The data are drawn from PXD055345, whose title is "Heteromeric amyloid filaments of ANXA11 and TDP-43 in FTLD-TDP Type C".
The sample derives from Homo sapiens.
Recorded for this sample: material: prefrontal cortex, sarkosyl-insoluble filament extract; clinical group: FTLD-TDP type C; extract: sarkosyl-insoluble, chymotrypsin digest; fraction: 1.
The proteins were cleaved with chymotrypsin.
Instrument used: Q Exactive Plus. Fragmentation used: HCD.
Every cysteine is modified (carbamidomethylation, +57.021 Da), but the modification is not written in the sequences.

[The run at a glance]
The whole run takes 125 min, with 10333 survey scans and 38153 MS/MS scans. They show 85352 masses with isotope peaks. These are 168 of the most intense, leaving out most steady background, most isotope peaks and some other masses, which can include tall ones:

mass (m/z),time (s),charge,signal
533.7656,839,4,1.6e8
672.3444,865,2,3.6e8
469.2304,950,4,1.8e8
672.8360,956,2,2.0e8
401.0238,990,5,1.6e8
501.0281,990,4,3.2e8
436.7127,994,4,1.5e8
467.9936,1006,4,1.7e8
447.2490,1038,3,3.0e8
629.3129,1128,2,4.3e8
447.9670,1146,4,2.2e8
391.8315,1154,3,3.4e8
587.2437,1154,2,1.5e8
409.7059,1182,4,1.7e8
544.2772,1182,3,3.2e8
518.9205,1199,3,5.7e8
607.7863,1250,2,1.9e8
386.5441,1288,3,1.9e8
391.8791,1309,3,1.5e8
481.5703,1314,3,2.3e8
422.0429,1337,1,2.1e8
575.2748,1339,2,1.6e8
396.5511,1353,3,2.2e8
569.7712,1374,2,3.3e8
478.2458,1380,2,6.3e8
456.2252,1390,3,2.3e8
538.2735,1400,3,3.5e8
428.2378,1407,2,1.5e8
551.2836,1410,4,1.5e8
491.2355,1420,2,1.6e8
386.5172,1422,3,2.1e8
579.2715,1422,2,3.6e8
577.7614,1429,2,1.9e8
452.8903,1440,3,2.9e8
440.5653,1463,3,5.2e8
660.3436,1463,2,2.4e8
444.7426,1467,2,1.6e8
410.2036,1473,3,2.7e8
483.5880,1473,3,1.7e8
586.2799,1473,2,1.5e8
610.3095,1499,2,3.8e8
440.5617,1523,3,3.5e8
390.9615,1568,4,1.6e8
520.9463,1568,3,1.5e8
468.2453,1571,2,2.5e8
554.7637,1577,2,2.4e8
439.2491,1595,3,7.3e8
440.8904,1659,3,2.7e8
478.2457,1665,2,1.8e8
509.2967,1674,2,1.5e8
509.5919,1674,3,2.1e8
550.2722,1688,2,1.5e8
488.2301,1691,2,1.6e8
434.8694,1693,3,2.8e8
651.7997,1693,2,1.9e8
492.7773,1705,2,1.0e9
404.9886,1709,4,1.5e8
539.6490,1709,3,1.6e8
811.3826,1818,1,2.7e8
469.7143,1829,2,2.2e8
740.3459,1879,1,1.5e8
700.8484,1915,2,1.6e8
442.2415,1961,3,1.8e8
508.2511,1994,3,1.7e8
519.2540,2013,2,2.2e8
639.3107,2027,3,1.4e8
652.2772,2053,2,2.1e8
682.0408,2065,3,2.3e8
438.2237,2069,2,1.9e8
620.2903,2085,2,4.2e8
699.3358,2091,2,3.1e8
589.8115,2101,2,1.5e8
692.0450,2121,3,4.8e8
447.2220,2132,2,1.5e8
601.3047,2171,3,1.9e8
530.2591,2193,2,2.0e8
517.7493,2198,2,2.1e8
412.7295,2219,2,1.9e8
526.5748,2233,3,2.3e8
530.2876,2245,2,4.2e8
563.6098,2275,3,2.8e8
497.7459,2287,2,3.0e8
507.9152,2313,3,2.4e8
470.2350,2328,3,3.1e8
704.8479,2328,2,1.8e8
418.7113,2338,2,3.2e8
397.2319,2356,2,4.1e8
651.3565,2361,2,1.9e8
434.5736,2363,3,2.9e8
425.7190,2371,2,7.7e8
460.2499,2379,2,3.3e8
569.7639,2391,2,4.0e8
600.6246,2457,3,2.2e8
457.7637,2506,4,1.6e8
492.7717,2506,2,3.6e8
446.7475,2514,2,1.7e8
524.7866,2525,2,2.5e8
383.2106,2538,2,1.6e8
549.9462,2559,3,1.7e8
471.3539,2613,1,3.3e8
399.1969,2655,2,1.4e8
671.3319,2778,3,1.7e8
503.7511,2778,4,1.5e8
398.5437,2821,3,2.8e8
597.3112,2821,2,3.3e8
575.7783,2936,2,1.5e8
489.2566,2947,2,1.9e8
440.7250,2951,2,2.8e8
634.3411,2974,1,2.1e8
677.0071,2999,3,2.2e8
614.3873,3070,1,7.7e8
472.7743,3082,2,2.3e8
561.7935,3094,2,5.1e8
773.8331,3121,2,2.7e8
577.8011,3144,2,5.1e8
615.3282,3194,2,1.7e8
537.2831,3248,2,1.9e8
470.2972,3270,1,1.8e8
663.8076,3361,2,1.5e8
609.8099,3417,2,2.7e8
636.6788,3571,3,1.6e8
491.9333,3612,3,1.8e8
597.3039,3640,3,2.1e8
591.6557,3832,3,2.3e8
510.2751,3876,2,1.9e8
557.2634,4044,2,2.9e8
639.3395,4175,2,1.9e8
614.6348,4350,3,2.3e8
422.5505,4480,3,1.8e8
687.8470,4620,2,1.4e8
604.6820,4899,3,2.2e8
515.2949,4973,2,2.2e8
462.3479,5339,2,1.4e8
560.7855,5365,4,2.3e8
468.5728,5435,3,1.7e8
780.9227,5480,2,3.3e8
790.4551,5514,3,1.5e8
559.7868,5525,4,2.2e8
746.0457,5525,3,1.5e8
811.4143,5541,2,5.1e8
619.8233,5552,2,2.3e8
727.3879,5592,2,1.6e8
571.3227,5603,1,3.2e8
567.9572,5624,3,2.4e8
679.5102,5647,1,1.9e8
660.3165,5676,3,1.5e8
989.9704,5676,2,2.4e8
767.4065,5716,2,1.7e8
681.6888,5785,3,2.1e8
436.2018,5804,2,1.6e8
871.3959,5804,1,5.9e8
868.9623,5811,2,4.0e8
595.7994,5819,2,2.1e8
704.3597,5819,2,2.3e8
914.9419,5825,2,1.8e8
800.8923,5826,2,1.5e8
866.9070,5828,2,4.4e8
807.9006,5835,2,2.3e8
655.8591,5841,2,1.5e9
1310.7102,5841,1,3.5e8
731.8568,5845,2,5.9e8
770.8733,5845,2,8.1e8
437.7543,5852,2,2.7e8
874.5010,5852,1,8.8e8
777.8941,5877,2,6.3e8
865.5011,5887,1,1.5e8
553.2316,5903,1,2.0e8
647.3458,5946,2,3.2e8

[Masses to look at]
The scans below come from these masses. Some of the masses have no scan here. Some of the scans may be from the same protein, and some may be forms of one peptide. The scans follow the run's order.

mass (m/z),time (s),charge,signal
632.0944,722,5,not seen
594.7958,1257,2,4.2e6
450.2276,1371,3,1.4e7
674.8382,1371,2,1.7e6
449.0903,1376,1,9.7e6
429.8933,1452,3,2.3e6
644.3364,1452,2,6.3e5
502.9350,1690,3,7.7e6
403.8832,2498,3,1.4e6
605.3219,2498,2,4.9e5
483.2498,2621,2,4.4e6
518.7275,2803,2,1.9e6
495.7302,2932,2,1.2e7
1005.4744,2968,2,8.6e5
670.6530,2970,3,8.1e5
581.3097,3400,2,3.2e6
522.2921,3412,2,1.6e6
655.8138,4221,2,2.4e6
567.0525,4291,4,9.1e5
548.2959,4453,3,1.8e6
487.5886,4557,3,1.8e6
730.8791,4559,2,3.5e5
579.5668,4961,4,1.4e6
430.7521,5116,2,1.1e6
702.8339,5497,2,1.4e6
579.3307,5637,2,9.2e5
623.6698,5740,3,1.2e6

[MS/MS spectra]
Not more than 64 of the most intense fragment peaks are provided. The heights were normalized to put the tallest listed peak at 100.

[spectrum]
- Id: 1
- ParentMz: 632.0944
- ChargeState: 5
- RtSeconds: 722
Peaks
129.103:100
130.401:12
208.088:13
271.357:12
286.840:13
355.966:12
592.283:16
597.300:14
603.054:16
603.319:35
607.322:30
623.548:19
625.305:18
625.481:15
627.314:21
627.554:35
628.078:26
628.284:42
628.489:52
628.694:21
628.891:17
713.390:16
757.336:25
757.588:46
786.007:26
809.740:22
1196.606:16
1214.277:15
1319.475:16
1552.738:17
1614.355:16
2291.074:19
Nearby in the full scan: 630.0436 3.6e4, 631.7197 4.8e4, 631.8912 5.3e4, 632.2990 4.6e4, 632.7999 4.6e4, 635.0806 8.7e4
Assignment: unknown

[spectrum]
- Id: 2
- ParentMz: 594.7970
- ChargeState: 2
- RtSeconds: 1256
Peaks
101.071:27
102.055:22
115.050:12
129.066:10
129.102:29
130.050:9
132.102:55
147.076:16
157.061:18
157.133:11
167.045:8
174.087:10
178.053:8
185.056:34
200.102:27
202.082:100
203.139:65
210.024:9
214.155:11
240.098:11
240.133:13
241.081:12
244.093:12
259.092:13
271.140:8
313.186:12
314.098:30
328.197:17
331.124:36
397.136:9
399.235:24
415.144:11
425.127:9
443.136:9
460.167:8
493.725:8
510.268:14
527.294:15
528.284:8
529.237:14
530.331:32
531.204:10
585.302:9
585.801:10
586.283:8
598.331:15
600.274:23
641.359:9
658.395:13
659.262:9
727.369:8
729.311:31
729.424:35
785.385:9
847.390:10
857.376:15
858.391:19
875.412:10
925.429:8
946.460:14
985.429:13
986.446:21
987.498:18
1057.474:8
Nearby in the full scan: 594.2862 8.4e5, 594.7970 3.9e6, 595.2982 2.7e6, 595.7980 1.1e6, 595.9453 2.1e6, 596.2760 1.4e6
Assignment: SNEEAQKAQAL, 99%
Source protein: Peptidyl-prolyl cis-trans isomerase FKBP4 (FKBP4, Q02790)
Peak assignments:
b2	202.08
y2	203.14
y1	132.10
b3	331.12
y7	729.42
b2-NH3	185.06
y5	530.33
b3-NH3	314.10
int. AQ	200.10
imm. Q	101.07
int. AQKA	399.24
imm. E	102.06
b9	986.45
b8	858.39
int. AQK	328.20
int. EE	259.09
y3-H2O	313.19
int. NE	244.09
int. EE-H2O	241.08
b5	531.20
a2	174.09
b4-NH3	443.14
y6-NH3	641.36
b6	659.26
b4	460.17
b9²⁺	493.73
int. AQA	271.14
precursor-NH3²⁺	586.28

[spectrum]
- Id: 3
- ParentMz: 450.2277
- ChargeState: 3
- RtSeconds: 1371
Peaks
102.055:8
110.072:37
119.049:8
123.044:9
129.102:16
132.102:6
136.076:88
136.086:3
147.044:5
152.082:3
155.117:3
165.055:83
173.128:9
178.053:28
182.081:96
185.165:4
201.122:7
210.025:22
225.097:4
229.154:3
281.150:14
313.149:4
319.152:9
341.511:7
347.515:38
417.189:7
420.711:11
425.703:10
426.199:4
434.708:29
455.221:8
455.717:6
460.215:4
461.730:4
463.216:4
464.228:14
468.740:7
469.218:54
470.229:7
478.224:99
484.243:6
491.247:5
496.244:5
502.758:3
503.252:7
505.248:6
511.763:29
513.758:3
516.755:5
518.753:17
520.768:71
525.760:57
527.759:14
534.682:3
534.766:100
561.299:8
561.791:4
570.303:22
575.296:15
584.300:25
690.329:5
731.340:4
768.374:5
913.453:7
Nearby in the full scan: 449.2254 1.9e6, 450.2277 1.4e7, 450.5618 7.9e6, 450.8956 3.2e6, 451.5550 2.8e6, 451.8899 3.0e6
Assignment: RMEKGEHSIVY, 99%
Source protein: Peptidyl-prolyl cis-trans isomerase FKBP4 (FKBP4, Q02790)
Peak assignments:
b9²⁺	534.77
b8²⁺	478.22
y1	182.08
imm. Y	136.08
b9-H2O²⁺	525.76
b8-H2O²⁺	469.22
imm. H	110.07
b7²⁺	434.71
b10²⁺	584.30
b10-H2O²⁺	575.30
y2	281.15
b7-H2O²⁺	425.70
int. SI-CO	173.13
imm. E	102.06
int. SI	201.12
b3	417.19
b7-NH3²⁺	426.20
int. HS	225.10

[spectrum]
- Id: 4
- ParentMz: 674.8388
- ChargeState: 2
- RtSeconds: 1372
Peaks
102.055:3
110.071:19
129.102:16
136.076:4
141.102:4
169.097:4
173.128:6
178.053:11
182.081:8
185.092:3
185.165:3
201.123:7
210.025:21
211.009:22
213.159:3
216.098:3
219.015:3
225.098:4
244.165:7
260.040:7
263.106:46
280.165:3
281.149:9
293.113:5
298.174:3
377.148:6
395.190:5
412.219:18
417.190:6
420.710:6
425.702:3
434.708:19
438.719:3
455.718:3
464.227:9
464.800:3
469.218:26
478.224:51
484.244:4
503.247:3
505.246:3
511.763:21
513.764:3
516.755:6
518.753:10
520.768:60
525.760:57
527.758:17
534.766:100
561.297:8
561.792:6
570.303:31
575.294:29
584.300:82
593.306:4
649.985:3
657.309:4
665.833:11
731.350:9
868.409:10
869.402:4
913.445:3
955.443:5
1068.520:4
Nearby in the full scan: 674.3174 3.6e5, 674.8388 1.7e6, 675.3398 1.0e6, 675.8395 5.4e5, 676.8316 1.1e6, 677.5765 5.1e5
The same neutral mass as scan 3, in a different charge state and at about the same time. Shared peaks include that scan's b3, b7²⁺, b8²⁺, b9²⁺, b10²⁺, y1 and y2.
Assignment: RMEKGEHSIVY, 99%
Source protein: Peptidyl-prolyl cis-trans isomerase FKBP4 (FKBP4, Q02790)
Peak assignments:
b9²⁺	534.77
b10²⁺	584.30
b9-H2O²⁺	525.76
b8²⁺	478.22
b10-H2O²⁺	575.29
b8-H2O²⁺	469.22
imm. H	110.07
b7²⁺	434.71
precursor-H2O²⁺	665.83
b7	868.41
y2	281.15
b6	731.35
y1	182.08
int. SI	201.12
int. SI-CO	173.13
b3	417.19
b8	955.44
imm. Y	136.08
b9	1068.52
int. HS	225.10
int. IV	213.16
int. IV-CO	185.17
imm. E	102.06
b7-H2O²⁺	425.70

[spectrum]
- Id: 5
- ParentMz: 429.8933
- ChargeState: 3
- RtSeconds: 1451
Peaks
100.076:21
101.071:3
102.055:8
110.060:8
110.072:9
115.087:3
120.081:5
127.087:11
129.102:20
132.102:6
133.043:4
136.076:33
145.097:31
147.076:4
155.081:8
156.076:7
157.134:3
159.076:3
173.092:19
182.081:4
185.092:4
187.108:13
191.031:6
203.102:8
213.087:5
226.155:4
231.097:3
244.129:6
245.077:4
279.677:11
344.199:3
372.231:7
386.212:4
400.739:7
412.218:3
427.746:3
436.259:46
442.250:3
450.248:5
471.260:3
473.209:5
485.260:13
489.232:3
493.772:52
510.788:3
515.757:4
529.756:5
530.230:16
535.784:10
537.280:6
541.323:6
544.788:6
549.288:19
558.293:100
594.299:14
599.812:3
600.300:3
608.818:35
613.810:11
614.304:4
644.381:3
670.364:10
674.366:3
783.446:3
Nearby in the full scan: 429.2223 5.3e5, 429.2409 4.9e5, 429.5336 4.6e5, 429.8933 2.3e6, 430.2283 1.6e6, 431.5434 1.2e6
Assignment: ATEDALEVRRQ, 99%
Source protein: Unconventional myosin-Ic (MYO1C, O00159)
Peak assignments:
y9²⁺	558.29
y8²⁺	493.77
y7²⁺	436.26
y10²⁺	608.82
a2	145.10
y9-H2O²⁺	549.29
b2	173.09
y8-NH3²⁺	485.26
y4²⁺	279.68
y5-NH3	670.36
int. TE-CO	203.10
b2-H2O	155.08
imm. E	102.06
y6²⁺	400.74
y4-NH3	541.32
int. TE-H2O	213.09
y1	147.08
int. ED	245.08
int. TE	231.10
y7-NH3²⁺	427.75
y10-NH3²⁺	600.30
y5²⁺	344.20
imm. Q	101.07
y10-H2O²⁺	599.81
y6-NH3	783.45
y3-NH3	442.25

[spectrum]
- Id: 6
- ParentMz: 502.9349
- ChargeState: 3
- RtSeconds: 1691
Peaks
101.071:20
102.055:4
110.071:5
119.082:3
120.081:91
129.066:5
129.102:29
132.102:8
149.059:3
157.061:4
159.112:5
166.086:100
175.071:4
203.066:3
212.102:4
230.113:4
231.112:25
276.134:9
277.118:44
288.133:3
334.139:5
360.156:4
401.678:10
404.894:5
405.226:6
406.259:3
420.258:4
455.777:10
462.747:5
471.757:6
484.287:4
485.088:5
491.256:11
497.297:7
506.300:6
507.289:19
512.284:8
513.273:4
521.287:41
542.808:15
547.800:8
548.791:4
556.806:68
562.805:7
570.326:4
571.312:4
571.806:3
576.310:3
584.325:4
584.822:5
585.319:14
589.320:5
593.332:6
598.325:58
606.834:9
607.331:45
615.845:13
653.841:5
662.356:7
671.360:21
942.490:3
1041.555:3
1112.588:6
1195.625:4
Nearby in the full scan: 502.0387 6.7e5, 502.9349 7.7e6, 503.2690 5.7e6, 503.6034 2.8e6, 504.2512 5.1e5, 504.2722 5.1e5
Assignment: SDKKRPETVATQF, 99%
Source protein: Unconventional myosin-Ic (MYO1C, O00159)
Peak assignments:
y1	166.09
imm. F	120.08
b10²⁺	556.81
b5-NH3	598.33
b11²⁺	607.33
y2-NH3	277.12
b9²⁺	521.29
b12²⁺	671.36
imm. Q	101.07
y2-H2O	276.13
b9-H2O²⁺	512.28
b10-H2O²⁺	547.80
b12-H2O²⁺	662.36
b8²⁺	471.76
b8-H2O²⁺	462.75
int. TQ	230.11
imm. E	102.06
a2	175.07
int. TQ-H2O	212.10
b11-H2O	1195.63
b9	1041.56
b2	203.07
b8	942.49

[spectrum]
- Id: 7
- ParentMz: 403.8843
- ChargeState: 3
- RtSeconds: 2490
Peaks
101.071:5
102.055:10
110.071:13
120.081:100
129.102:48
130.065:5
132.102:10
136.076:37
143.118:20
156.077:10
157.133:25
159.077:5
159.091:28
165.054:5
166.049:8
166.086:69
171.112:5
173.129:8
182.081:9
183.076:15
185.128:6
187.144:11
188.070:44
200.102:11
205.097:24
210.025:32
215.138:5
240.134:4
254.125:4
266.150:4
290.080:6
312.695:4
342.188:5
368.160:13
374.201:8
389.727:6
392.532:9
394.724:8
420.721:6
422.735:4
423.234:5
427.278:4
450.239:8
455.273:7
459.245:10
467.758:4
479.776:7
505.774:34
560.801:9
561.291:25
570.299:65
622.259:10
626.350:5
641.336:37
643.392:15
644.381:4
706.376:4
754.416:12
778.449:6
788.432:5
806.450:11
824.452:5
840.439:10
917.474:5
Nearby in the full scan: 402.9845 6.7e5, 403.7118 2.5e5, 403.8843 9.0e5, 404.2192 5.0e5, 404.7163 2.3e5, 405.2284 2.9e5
Assignment: AQGISRTKYW, 90%
Source protein: Citrate synthase, mitochondrial (CS, O75390)
Peak assignments:
imm. Y	136.08
y8²⁺	505.77
imm. W	159.09
y9-NH3²⁺	561.29
y1	205.10
b2-NH3	183.08
y2	368.16
b2	200.10
y6	840.44
y9-H2O²⁺	560.80
y6²⁺	420.72
imm. Q	101.07

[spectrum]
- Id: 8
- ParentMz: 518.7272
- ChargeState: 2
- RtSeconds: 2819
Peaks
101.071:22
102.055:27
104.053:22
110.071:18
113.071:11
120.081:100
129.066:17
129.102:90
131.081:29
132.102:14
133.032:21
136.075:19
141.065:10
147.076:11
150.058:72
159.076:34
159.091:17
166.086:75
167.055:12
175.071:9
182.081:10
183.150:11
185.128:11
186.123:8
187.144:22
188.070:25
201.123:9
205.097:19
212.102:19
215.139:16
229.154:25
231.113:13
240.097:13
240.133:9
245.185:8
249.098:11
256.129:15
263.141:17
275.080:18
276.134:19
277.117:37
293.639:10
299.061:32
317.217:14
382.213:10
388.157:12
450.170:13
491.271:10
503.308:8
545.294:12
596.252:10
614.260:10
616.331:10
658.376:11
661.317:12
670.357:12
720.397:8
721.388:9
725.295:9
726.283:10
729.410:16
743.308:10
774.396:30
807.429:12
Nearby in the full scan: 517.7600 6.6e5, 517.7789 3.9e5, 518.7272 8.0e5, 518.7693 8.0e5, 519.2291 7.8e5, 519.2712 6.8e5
Assignment: QHNSFEQF, 90%
Source protein: Unconventional myosin-Ic (MYO1C, O00159)
Peak assignments:
imm. F	120.08
y1	166.09
y2-NH3	277.12
imm. E	102.06
a1	101.07
y2-H2O	276.13
imm. H	110.07
b4-NH3	450.17
b2-NH3	249.10
b5	614.26
b6-NH3	726.28
b5-H2O	596.25
b6	743.31
b6-H2O	725.30

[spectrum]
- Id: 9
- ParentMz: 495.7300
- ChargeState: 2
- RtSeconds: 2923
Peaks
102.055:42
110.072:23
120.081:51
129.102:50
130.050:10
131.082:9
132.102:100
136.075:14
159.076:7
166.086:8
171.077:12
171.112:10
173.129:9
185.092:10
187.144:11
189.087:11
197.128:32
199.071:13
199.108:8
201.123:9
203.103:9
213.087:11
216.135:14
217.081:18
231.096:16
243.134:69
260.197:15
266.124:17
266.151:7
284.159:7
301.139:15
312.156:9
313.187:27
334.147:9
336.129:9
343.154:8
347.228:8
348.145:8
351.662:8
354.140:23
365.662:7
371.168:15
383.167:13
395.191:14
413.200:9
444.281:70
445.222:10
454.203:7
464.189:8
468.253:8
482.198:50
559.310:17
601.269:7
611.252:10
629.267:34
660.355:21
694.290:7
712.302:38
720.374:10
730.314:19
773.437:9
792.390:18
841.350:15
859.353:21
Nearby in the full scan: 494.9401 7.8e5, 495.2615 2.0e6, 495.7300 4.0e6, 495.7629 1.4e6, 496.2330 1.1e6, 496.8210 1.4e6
Assignment: TDHQFTEL, 99%
Source protein: Citrate synthase, mitochondrial (CS, O75390)
Peak assignments:
y1	132.10
y2-H2O	243.13
imm. F	120.08
b4	482.20
imm. E	102.06
b6-H2O	712.30
b5	629.27
imm. H	110.07
b3	354.14
b7	859.35
b6	730.31
b2	217.08
int. HQ	266.12
int. TE	231.10
b7-H2O	841.35
b2-H2O	199.07
a2	189.09
int. TE-H2O	213.09
b5-H2O	611.25
b3-H2O	336.13
int. TE-CO	203.10
b4-H2O	464.19
a4	454.20
b6²⁺	365.66
a5	601.27
Probably co-isolated: ESLTDPSKL (2+), giving y2 260.20, y3 347.23, y4 444.28, y5 559.31, y6 660.36, y7 773.44

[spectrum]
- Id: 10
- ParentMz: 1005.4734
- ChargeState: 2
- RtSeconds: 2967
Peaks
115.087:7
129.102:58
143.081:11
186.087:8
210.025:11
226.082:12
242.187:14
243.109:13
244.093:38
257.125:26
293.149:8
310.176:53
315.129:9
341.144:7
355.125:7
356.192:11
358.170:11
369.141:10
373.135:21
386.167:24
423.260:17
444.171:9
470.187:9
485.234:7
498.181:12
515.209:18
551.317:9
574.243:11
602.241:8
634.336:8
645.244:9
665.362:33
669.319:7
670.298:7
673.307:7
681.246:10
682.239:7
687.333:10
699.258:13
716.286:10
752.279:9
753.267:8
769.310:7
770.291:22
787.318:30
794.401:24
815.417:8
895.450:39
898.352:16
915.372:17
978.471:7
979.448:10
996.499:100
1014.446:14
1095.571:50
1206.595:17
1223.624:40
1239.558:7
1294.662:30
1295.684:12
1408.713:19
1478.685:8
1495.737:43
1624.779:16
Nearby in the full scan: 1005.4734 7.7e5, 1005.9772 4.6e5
Assignment: AANEESNAQVTTENQLKY, 99%
Source protein: Unconventional myosin-Ic (MYO1C, O00159)
Peak assignments:
y8	996.50
y2	310.18
y9	1095.57
y13	1495.74
y10	1223.62
y7	895.45
int. NE	244.09
y5	665.36
y11	1294.66
b8	787.32
b3	257.13
y6	794.40
b4	386.17
b8-NH3	770.29
int. NEE	373.14
y12	1408.71
b5	515.21
y10-NH3	1206.60
y3	423.26
b9	915.37
b9-NH3	898.35
y14	1624.78
b10	1014.45
int. LK	242.19
b7-NH3	699.26
int. NQ	243.11
int. NE-H2O	226.08
b5-NH3	498.18
a6	574.24
b2	143.08
int. NQL	356.19
a4	358.17
b4-NH3	369.14
b7	716.29
int. ANE	315.13
int. ANEE	444.17
y4	551.32
b6	602.24
y2-NH3	293.15
int. AN	186.09
b8-H2O	769.31
a2	115.09
int. ENQL	485.23
int. NEE-H2O	355.13

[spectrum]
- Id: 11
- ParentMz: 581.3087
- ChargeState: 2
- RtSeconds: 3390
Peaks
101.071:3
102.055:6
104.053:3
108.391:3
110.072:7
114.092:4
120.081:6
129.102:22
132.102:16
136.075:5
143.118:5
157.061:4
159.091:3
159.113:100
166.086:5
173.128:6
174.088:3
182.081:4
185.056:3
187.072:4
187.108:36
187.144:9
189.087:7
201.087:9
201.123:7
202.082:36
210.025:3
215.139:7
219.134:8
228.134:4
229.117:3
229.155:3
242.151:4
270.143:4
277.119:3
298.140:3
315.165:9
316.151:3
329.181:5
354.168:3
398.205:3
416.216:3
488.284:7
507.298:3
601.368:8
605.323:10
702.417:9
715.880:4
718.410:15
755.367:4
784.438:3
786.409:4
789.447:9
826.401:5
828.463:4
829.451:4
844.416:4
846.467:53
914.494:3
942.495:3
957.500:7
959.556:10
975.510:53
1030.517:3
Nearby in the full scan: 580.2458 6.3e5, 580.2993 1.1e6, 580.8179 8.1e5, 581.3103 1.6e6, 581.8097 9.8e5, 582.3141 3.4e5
Assignment: SVEGSTLREAL, 99%
Source protein: Unconventional myosin-Ic (MYO1C, O00159)
Peak assignments:
a2	159.11
y8	846.47
y9	975.51
b2	187.11
y1	132.10
int. EA	201.09
y6	702.42
int. TL-CO	187.14
y7	789.45
y5	601.37
int. VE-CO	201.12
y9-H2O	957.50
int. TL	215.14
y4	488.28
int. ST	189.09
imm. E	102.06
y1-H2O	114.09
int. EG	187.07
y8-H2O	828.46
int. VE	229.12
b3	316.15
b10	1030.52
b3-H2O	298.14

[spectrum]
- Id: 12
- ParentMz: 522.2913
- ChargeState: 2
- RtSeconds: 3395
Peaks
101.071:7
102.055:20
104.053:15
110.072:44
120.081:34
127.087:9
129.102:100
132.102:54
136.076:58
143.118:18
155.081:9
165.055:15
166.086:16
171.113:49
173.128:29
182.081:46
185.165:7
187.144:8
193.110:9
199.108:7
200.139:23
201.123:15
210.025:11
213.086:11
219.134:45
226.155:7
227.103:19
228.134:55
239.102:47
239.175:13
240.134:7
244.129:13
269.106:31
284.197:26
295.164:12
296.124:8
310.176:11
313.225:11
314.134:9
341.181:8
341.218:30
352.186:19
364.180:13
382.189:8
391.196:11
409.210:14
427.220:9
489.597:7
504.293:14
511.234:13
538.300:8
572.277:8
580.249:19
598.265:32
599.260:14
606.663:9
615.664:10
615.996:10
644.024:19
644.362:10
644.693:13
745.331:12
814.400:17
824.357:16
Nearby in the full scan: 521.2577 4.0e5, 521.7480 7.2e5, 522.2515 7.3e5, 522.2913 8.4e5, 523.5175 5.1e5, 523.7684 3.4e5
Assignment: unknown

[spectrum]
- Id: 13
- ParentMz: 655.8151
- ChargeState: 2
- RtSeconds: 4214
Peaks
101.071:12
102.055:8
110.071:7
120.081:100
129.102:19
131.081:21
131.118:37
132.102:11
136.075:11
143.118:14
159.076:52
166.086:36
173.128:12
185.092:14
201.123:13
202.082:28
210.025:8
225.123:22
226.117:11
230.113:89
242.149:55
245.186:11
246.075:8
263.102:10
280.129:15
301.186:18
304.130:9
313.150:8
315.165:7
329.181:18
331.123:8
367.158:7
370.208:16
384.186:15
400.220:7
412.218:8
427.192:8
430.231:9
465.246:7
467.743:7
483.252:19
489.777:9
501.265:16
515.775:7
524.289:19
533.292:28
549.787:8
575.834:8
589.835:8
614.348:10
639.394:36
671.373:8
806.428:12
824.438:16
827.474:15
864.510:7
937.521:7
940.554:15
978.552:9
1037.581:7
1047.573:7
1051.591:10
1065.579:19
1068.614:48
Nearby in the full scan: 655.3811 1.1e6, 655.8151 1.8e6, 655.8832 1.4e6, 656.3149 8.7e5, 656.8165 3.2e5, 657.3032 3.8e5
Assignment: SAAVTALNSESNF, 99%
Source protein: Citrate synthase, mitochondrial (CS, O75390)
Peak assignments:
imm. F	120.08
b3	230.11
b2	159.08
y1	166.09
a2	131.08
b6-H2O	483.25
b4	329.18
a4	301.19
b6	501.27
y2	280.13
y2-NH3	263.10
b7	614.35
b5	430.23
imm. E	102.06
int. NSE	331.12
b5-H2O	412.22
int. LNS	315.17
int. TALN	400.22
y3	367.16
Probably co-isolated: LQQLRPQNSLL (2+), giving y1 132.10, b2 242.15, y2 245.19, b3 370.21, b5 639.39, y6 671.37, y7 827.47, y8 940.55, b8 978.55, b9 1065.58, y9 1068.61

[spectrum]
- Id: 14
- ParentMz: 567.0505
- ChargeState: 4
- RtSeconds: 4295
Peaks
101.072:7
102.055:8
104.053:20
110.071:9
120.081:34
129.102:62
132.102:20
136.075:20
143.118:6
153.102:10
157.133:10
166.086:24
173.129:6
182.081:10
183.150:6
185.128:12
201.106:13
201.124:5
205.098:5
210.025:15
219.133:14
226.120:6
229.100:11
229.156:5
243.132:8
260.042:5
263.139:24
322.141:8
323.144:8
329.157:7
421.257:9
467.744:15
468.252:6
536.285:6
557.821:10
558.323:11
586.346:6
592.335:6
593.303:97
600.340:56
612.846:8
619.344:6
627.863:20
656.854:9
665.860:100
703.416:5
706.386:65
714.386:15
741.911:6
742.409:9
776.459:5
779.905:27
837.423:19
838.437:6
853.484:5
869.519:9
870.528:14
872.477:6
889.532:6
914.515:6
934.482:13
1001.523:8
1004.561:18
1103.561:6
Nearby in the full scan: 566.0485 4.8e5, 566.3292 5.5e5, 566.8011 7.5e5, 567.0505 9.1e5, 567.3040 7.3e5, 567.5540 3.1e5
Assignment: KVIKREGTGTEMPMIGDRVF picked at isotope +1, 90%
Source protein: Peptidyl-prolyl cis-trans isomerase FKBP4 (FKBP4, Q02790)
Peak assignments:
b12²⁺	665.86
y5	593.30
y6	706.39
b11²⁺	600.34
imm. F	120.08
b14²⁺	779.91
y1	166.09
imm. M	104.05
y7	837.42
y8²⁺	467.74
b13²⁺	714.39
int. MP-CO	201.11
y8	934.48
int. MP	229.10
b12-H2O²⁺	656.85
y3	421.26
imm. E	102.06
int. GDR	329.16
y4	536.29

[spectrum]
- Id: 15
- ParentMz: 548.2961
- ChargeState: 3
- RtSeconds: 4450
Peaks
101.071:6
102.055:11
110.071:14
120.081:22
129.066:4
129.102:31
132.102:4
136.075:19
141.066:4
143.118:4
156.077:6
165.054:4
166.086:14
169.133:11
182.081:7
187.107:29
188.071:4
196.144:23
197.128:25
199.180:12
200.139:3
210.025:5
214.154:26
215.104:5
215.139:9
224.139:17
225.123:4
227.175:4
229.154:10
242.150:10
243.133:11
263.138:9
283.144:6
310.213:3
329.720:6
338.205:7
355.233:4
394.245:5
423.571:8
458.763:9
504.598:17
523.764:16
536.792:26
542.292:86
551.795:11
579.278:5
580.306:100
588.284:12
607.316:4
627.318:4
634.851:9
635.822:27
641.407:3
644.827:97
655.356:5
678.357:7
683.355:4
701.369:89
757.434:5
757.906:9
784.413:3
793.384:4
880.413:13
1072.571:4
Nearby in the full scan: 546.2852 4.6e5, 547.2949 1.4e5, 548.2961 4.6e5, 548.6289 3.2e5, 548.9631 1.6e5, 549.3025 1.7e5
Assignment: QLLEGGEEETLRRL, 99%
Source protein: Unconventional myosin-Ic (MYO1C, O00159)
Peak assignments:
y10²⁺	580.31
y11²⁺	644.83
y12²⁺	701.37
precursor-H2O³⁺	542.29
y11-H2O²⁺	635.82
a2	214.15
int. TL-H2O	197.13
b2-H2O	224.14
int. LL-CO	199.18
y9²⁺	551.80
imm. E	102.06
int. LE	243.13
b2	242.15
y13²⁺	757.91
y7²⁺	458.76
int. TL	215.14
b3-NH3	338.21
a1	101.07
y5²⁺	329.72
y6²⁺	394.25
y1	132.10
int. LL	227.18
b2-NH3	225.12
b3	355.23
y5-NH3	641.41

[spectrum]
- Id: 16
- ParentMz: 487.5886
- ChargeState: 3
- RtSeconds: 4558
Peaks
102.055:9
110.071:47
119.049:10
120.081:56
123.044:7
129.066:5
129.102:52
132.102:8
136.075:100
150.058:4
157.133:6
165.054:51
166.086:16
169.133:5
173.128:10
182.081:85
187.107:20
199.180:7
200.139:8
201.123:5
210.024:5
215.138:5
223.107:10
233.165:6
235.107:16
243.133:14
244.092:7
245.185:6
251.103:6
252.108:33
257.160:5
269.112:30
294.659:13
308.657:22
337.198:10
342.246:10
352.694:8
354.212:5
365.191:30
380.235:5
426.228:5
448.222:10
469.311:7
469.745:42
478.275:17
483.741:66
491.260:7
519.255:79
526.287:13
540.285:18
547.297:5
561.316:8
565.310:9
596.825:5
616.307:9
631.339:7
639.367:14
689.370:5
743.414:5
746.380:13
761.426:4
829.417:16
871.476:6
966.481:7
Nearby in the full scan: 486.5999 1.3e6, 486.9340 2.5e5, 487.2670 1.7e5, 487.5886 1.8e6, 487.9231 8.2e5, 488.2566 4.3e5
Assignment: DFKGAPVGGHILSY, 99%
Source protein: Unconventional myosin-Ic (MYO1C, O00159)
Peak assignments:
imm. Y	136.08
y1	182.08
b5	519.26
b10²⁺	483.74
imm. F	120.08
imm. H	110.07
int. GGH	252.11
int. GGHI	365.19
y2	269.11
b6²⁺	308.66
b11²⁺	540.29
a2	235.11
b9	829.42
y7	746.38
b4	448.22
int. LS-CO	173.13
b6	616.31
int. PVGGHI	561.32
b10	966.48
a5	491.26
b13-H2O²⁺	631.34
y2-H2O	251.10
int. KGA	257.16
int. KGAP	354.21
int. GA	129.07
int. LS	201.12
b12²⁺	596.83

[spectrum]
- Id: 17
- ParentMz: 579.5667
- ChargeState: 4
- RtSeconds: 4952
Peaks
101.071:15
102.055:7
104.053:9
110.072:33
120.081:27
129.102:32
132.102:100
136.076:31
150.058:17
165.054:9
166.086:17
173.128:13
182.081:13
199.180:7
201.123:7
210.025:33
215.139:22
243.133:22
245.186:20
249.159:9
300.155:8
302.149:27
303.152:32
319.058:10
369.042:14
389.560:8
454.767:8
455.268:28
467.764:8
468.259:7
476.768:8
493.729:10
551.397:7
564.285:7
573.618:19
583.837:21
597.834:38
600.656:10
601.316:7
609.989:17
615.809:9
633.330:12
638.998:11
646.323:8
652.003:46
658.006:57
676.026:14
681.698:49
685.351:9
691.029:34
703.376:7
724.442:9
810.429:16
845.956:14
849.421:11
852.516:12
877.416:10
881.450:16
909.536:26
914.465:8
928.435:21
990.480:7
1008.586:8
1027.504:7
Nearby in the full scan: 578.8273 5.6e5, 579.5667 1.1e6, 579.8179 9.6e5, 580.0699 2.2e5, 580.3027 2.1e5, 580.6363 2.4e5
Assignment: LEQGK(me3)AKNPWPNVDAHSGVLL, 40% / LEQGKAK(me3)NPWPNVDAHSGVLL, 40%
These differ only in where the modification sits.
Source protein: Citrate synthase, mitochondrial (CS, O75390)
Peak assignments for the leading candidate:
y1	132.10
b18³⁺	658.01
b10²⁺	597.83
b19³⁺	691.03
imm. H	110.07
b2	243.13
a2	215.14
y2	245.19
b16³⁺	609.99
b14²⁺	810.43
imm. Q	101.07
b15²⁺	845.96
b17³⁺	639.00
b9	1008.59
b12²⁺	703.38
imm. E	102.06

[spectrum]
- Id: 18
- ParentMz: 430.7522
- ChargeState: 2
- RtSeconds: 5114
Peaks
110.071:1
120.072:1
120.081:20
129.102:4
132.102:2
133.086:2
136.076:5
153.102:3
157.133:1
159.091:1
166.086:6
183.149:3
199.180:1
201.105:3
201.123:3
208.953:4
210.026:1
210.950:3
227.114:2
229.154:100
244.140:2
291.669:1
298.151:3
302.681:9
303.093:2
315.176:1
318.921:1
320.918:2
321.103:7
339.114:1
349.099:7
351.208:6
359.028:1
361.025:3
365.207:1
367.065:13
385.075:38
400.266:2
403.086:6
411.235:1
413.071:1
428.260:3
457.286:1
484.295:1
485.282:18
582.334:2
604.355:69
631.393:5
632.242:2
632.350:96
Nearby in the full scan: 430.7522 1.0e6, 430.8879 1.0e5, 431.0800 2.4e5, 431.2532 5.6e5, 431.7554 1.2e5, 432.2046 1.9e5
Assignment: SRALGFPL, 99%
Source protein: Citrate synthase, mitochondrial (CS, O75390)
Peak assignments:
y2	229.15
b6	632.35
a6	604.36
imm. F	120.08
b5	485.28
b3-NH3	298.15
b4	428.26
b2	244.14
a4	400.27
y1	132.10
b2-NH3	227.11
a5	457.29
b7²⁺	365.21
b3	315.18
b4-NH3	411.24

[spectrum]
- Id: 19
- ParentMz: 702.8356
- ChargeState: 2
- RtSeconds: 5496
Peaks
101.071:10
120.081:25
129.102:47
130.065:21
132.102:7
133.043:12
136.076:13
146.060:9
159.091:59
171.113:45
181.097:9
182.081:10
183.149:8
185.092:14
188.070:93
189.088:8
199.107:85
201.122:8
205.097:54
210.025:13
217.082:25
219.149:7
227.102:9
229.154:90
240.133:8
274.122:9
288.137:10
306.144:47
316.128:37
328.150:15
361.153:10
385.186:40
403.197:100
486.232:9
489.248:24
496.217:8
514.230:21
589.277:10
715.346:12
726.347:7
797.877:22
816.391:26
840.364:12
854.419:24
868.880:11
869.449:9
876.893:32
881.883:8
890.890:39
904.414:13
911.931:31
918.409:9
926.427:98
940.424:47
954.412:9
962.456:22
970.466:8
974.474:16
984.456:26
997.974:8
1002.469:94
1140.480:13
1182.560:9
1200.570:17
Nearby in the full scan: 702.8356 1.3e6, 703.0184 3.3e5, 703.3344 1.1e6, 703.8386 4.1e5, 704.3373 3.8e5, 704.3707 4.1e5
Assignment: KSLCPETWPTW, 99%
Source protein: Unconventional myosin-Ic (MYO1C, O00159)
Peak assignments:
y3	403.20
b8	1002.47
b2-NH3	199.11
imm. W	159.09
y1	205.10
y2	306.14
y3-H2O	385.19
b8-H2O	984.46
b7	816.39
b4	489.25
int. PETW	514.23
b10	1200.57
a8	974.47
int. PET	328.15
imm. C(cam)	133.04
b6	715.35
int. SLC	361.15
y4	589.28
y2-H2O	288.14
b10-H2O	1182.56
int. TWPT	486.23

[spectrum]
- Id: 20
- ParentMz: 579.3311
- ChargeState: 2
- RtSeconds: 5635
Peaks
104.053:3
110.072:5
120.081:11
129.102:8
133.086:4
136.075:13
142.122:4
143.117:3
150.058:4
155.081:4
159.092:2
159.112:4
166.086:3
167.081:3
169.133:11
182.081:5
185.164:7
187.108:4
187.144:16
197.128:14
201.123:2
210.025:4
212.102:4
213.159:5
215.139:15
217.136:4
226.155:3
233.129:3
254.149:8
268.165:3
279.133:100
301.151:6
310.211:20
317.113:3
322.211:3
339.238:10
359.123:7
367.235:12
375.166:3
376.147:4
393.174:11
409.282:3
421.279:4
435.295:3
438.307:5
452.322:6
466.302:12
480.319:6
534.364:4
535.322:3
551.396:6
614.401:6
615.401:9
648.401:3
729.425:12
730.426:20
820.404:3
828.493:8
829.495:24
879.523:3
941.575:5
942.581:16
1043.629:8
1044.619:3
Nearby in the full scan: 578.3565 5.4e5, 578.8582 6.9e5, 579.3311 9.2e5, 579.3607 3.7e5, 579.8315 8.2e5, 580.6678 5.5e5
Assignment: IGPVLVSVNPY, 95%
Source protein: Unconventional myosin-Ic (MYO1C, O00159)
Peak assignments:
y2	279.13
int. PVL	310.21
imm. Y	136.08
b4	367.24
y3	393.17
a4	339.24
int. GPV	254.15
b5	480.32
int. SVN	301.15
a5	452.32
y1	182.08
y3-NH3	376.15
y3-H2O	375.17
b3	268.17
int. PVLV	409.28
b7-H2O	648.40
b9	879.52
a2	143.12

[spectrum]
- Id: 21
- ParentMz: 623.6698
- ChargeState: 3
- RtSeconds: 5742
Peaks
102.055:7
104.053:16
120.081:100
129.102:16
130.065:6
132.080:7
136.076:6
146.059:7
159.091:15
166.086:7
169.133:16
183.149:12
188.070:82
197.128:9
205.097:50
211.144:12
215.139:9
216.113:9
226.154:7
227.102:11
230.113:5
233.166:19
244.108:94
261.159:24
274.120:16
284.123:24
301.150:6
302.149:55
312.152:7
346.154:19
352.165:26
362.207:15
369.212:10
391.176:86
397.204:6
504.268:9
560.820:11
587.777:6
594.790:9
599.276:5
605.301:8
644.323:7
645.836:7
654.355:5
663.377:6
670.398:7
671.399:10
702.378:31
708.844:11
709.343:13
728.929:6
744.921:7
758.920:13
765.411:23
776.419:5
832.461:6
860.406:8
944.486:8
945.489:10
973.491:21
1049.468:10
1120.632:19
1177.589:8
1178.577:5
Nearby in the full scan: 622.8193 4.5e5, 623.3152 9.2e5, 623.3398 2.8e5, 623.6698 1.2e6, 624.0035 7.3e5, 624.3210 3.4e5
Assignment: LPKAKGGEEPLPEGLFW picked at isotope +1, 90%
Source protein: Citrate synthase, mitochondrial (CS, O75390)
Peak assignments:
imm. F	120.08
y1	205.10
b14²⁺	702.38
y2	352.17
int. PEG	284.12
b11	1120.63
imm. W	159.09
b15²⁺	758.92
a2	183.15
b2	211.14
b11²⁺	560.82
b4-NH3²⁺	197.13
imm. E	102.06
int. LPEG	397.20
b16²⁺	832.46

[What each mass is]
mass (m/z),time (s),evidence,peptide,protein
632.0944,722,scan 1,unassigned,-
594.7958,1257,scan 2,SNEEAQKAQAL,FKBP4
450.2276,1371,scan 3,RMEKGEHSIVY,FKBP4
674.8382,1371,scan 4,RMEKGEHSIVY,FKBP4
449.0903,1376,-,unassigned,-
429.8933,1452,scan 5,ATEDALEVRRQ,MYO1C
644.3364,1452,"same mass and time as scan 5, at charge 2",ATEDALEVRRQ,MYO1C
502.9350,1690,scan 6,SDKKRPETVATQF,MYO1C
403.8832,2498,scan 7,AQGISRTKYW,CS
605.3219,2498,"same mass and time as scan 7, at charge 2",AQGISRTKYW,CS
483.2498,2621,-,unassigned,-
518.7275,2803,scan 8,QHNSFEQF,MYO1C
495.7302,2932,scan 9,TDHQFTEL,CS
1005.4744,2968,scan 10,AANEESNAQVTTENQLKY,MYO1C
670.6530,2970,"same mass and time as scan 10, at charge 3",AANEESNAQVTTENQLKY,MYO1C
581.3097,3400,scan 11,SVEGSTLREAL,MYO1C
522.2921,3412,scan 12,unassigned,-
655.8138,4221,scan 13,SAAVTALNSESNF,CS
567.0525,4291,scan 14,KVIKREGTGTEMPMIGDRVF picked at isotope +1,FKBP4
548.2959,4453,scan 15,QLLEGGEEETLRRL,MYO1C
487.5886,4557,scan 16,DFKGAPVGGHILSY,MYO1C
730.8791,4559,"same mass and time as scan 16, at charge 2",DFKGAPVGGHILSY,MYO1C
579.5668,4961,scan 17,LEQGK(me3)AKNPWPNVDAHSGVLL (site uncertain),CS
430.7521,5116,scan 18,SRALGFPL,CS
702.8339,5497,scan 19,KSLCPETWPTW,MYO1C
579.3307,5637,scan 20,IGPVLVSVNPY,MYO1C
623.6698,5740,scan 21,LPKAKGGEEPLPEGLFW picked at isotope +1,CS

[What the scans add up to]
- Scans 2, 3, 4 and 14: 3 peptides of Peptidyl-prolyl cis-trans isomerase FKBP4 (FKBP4, Q02790). These scans cover residues 35-54, 210-220 and 307-317 of its 459 residues.
- Scans 5, 6, 8, 10, 11, 15, 16, 19 and 20: 9 peptides of Unconventional myosin-Ic (MYO1C, O00159). These scans cover residues 80-90, 207-220, 242-255, 320-337, 343-353, 429-436, 592-604, 676-686 and 725-735 of its 1063 residues.
- Scans 7, 9, 13, 17, 18 and 21: 6 peptides of Citrate synthase, mitochondrial (CS, O75390). These scans cover residues 105-121, 169-181, 186-195, 247-254, 389-409 and 439-446 of its 466 residues.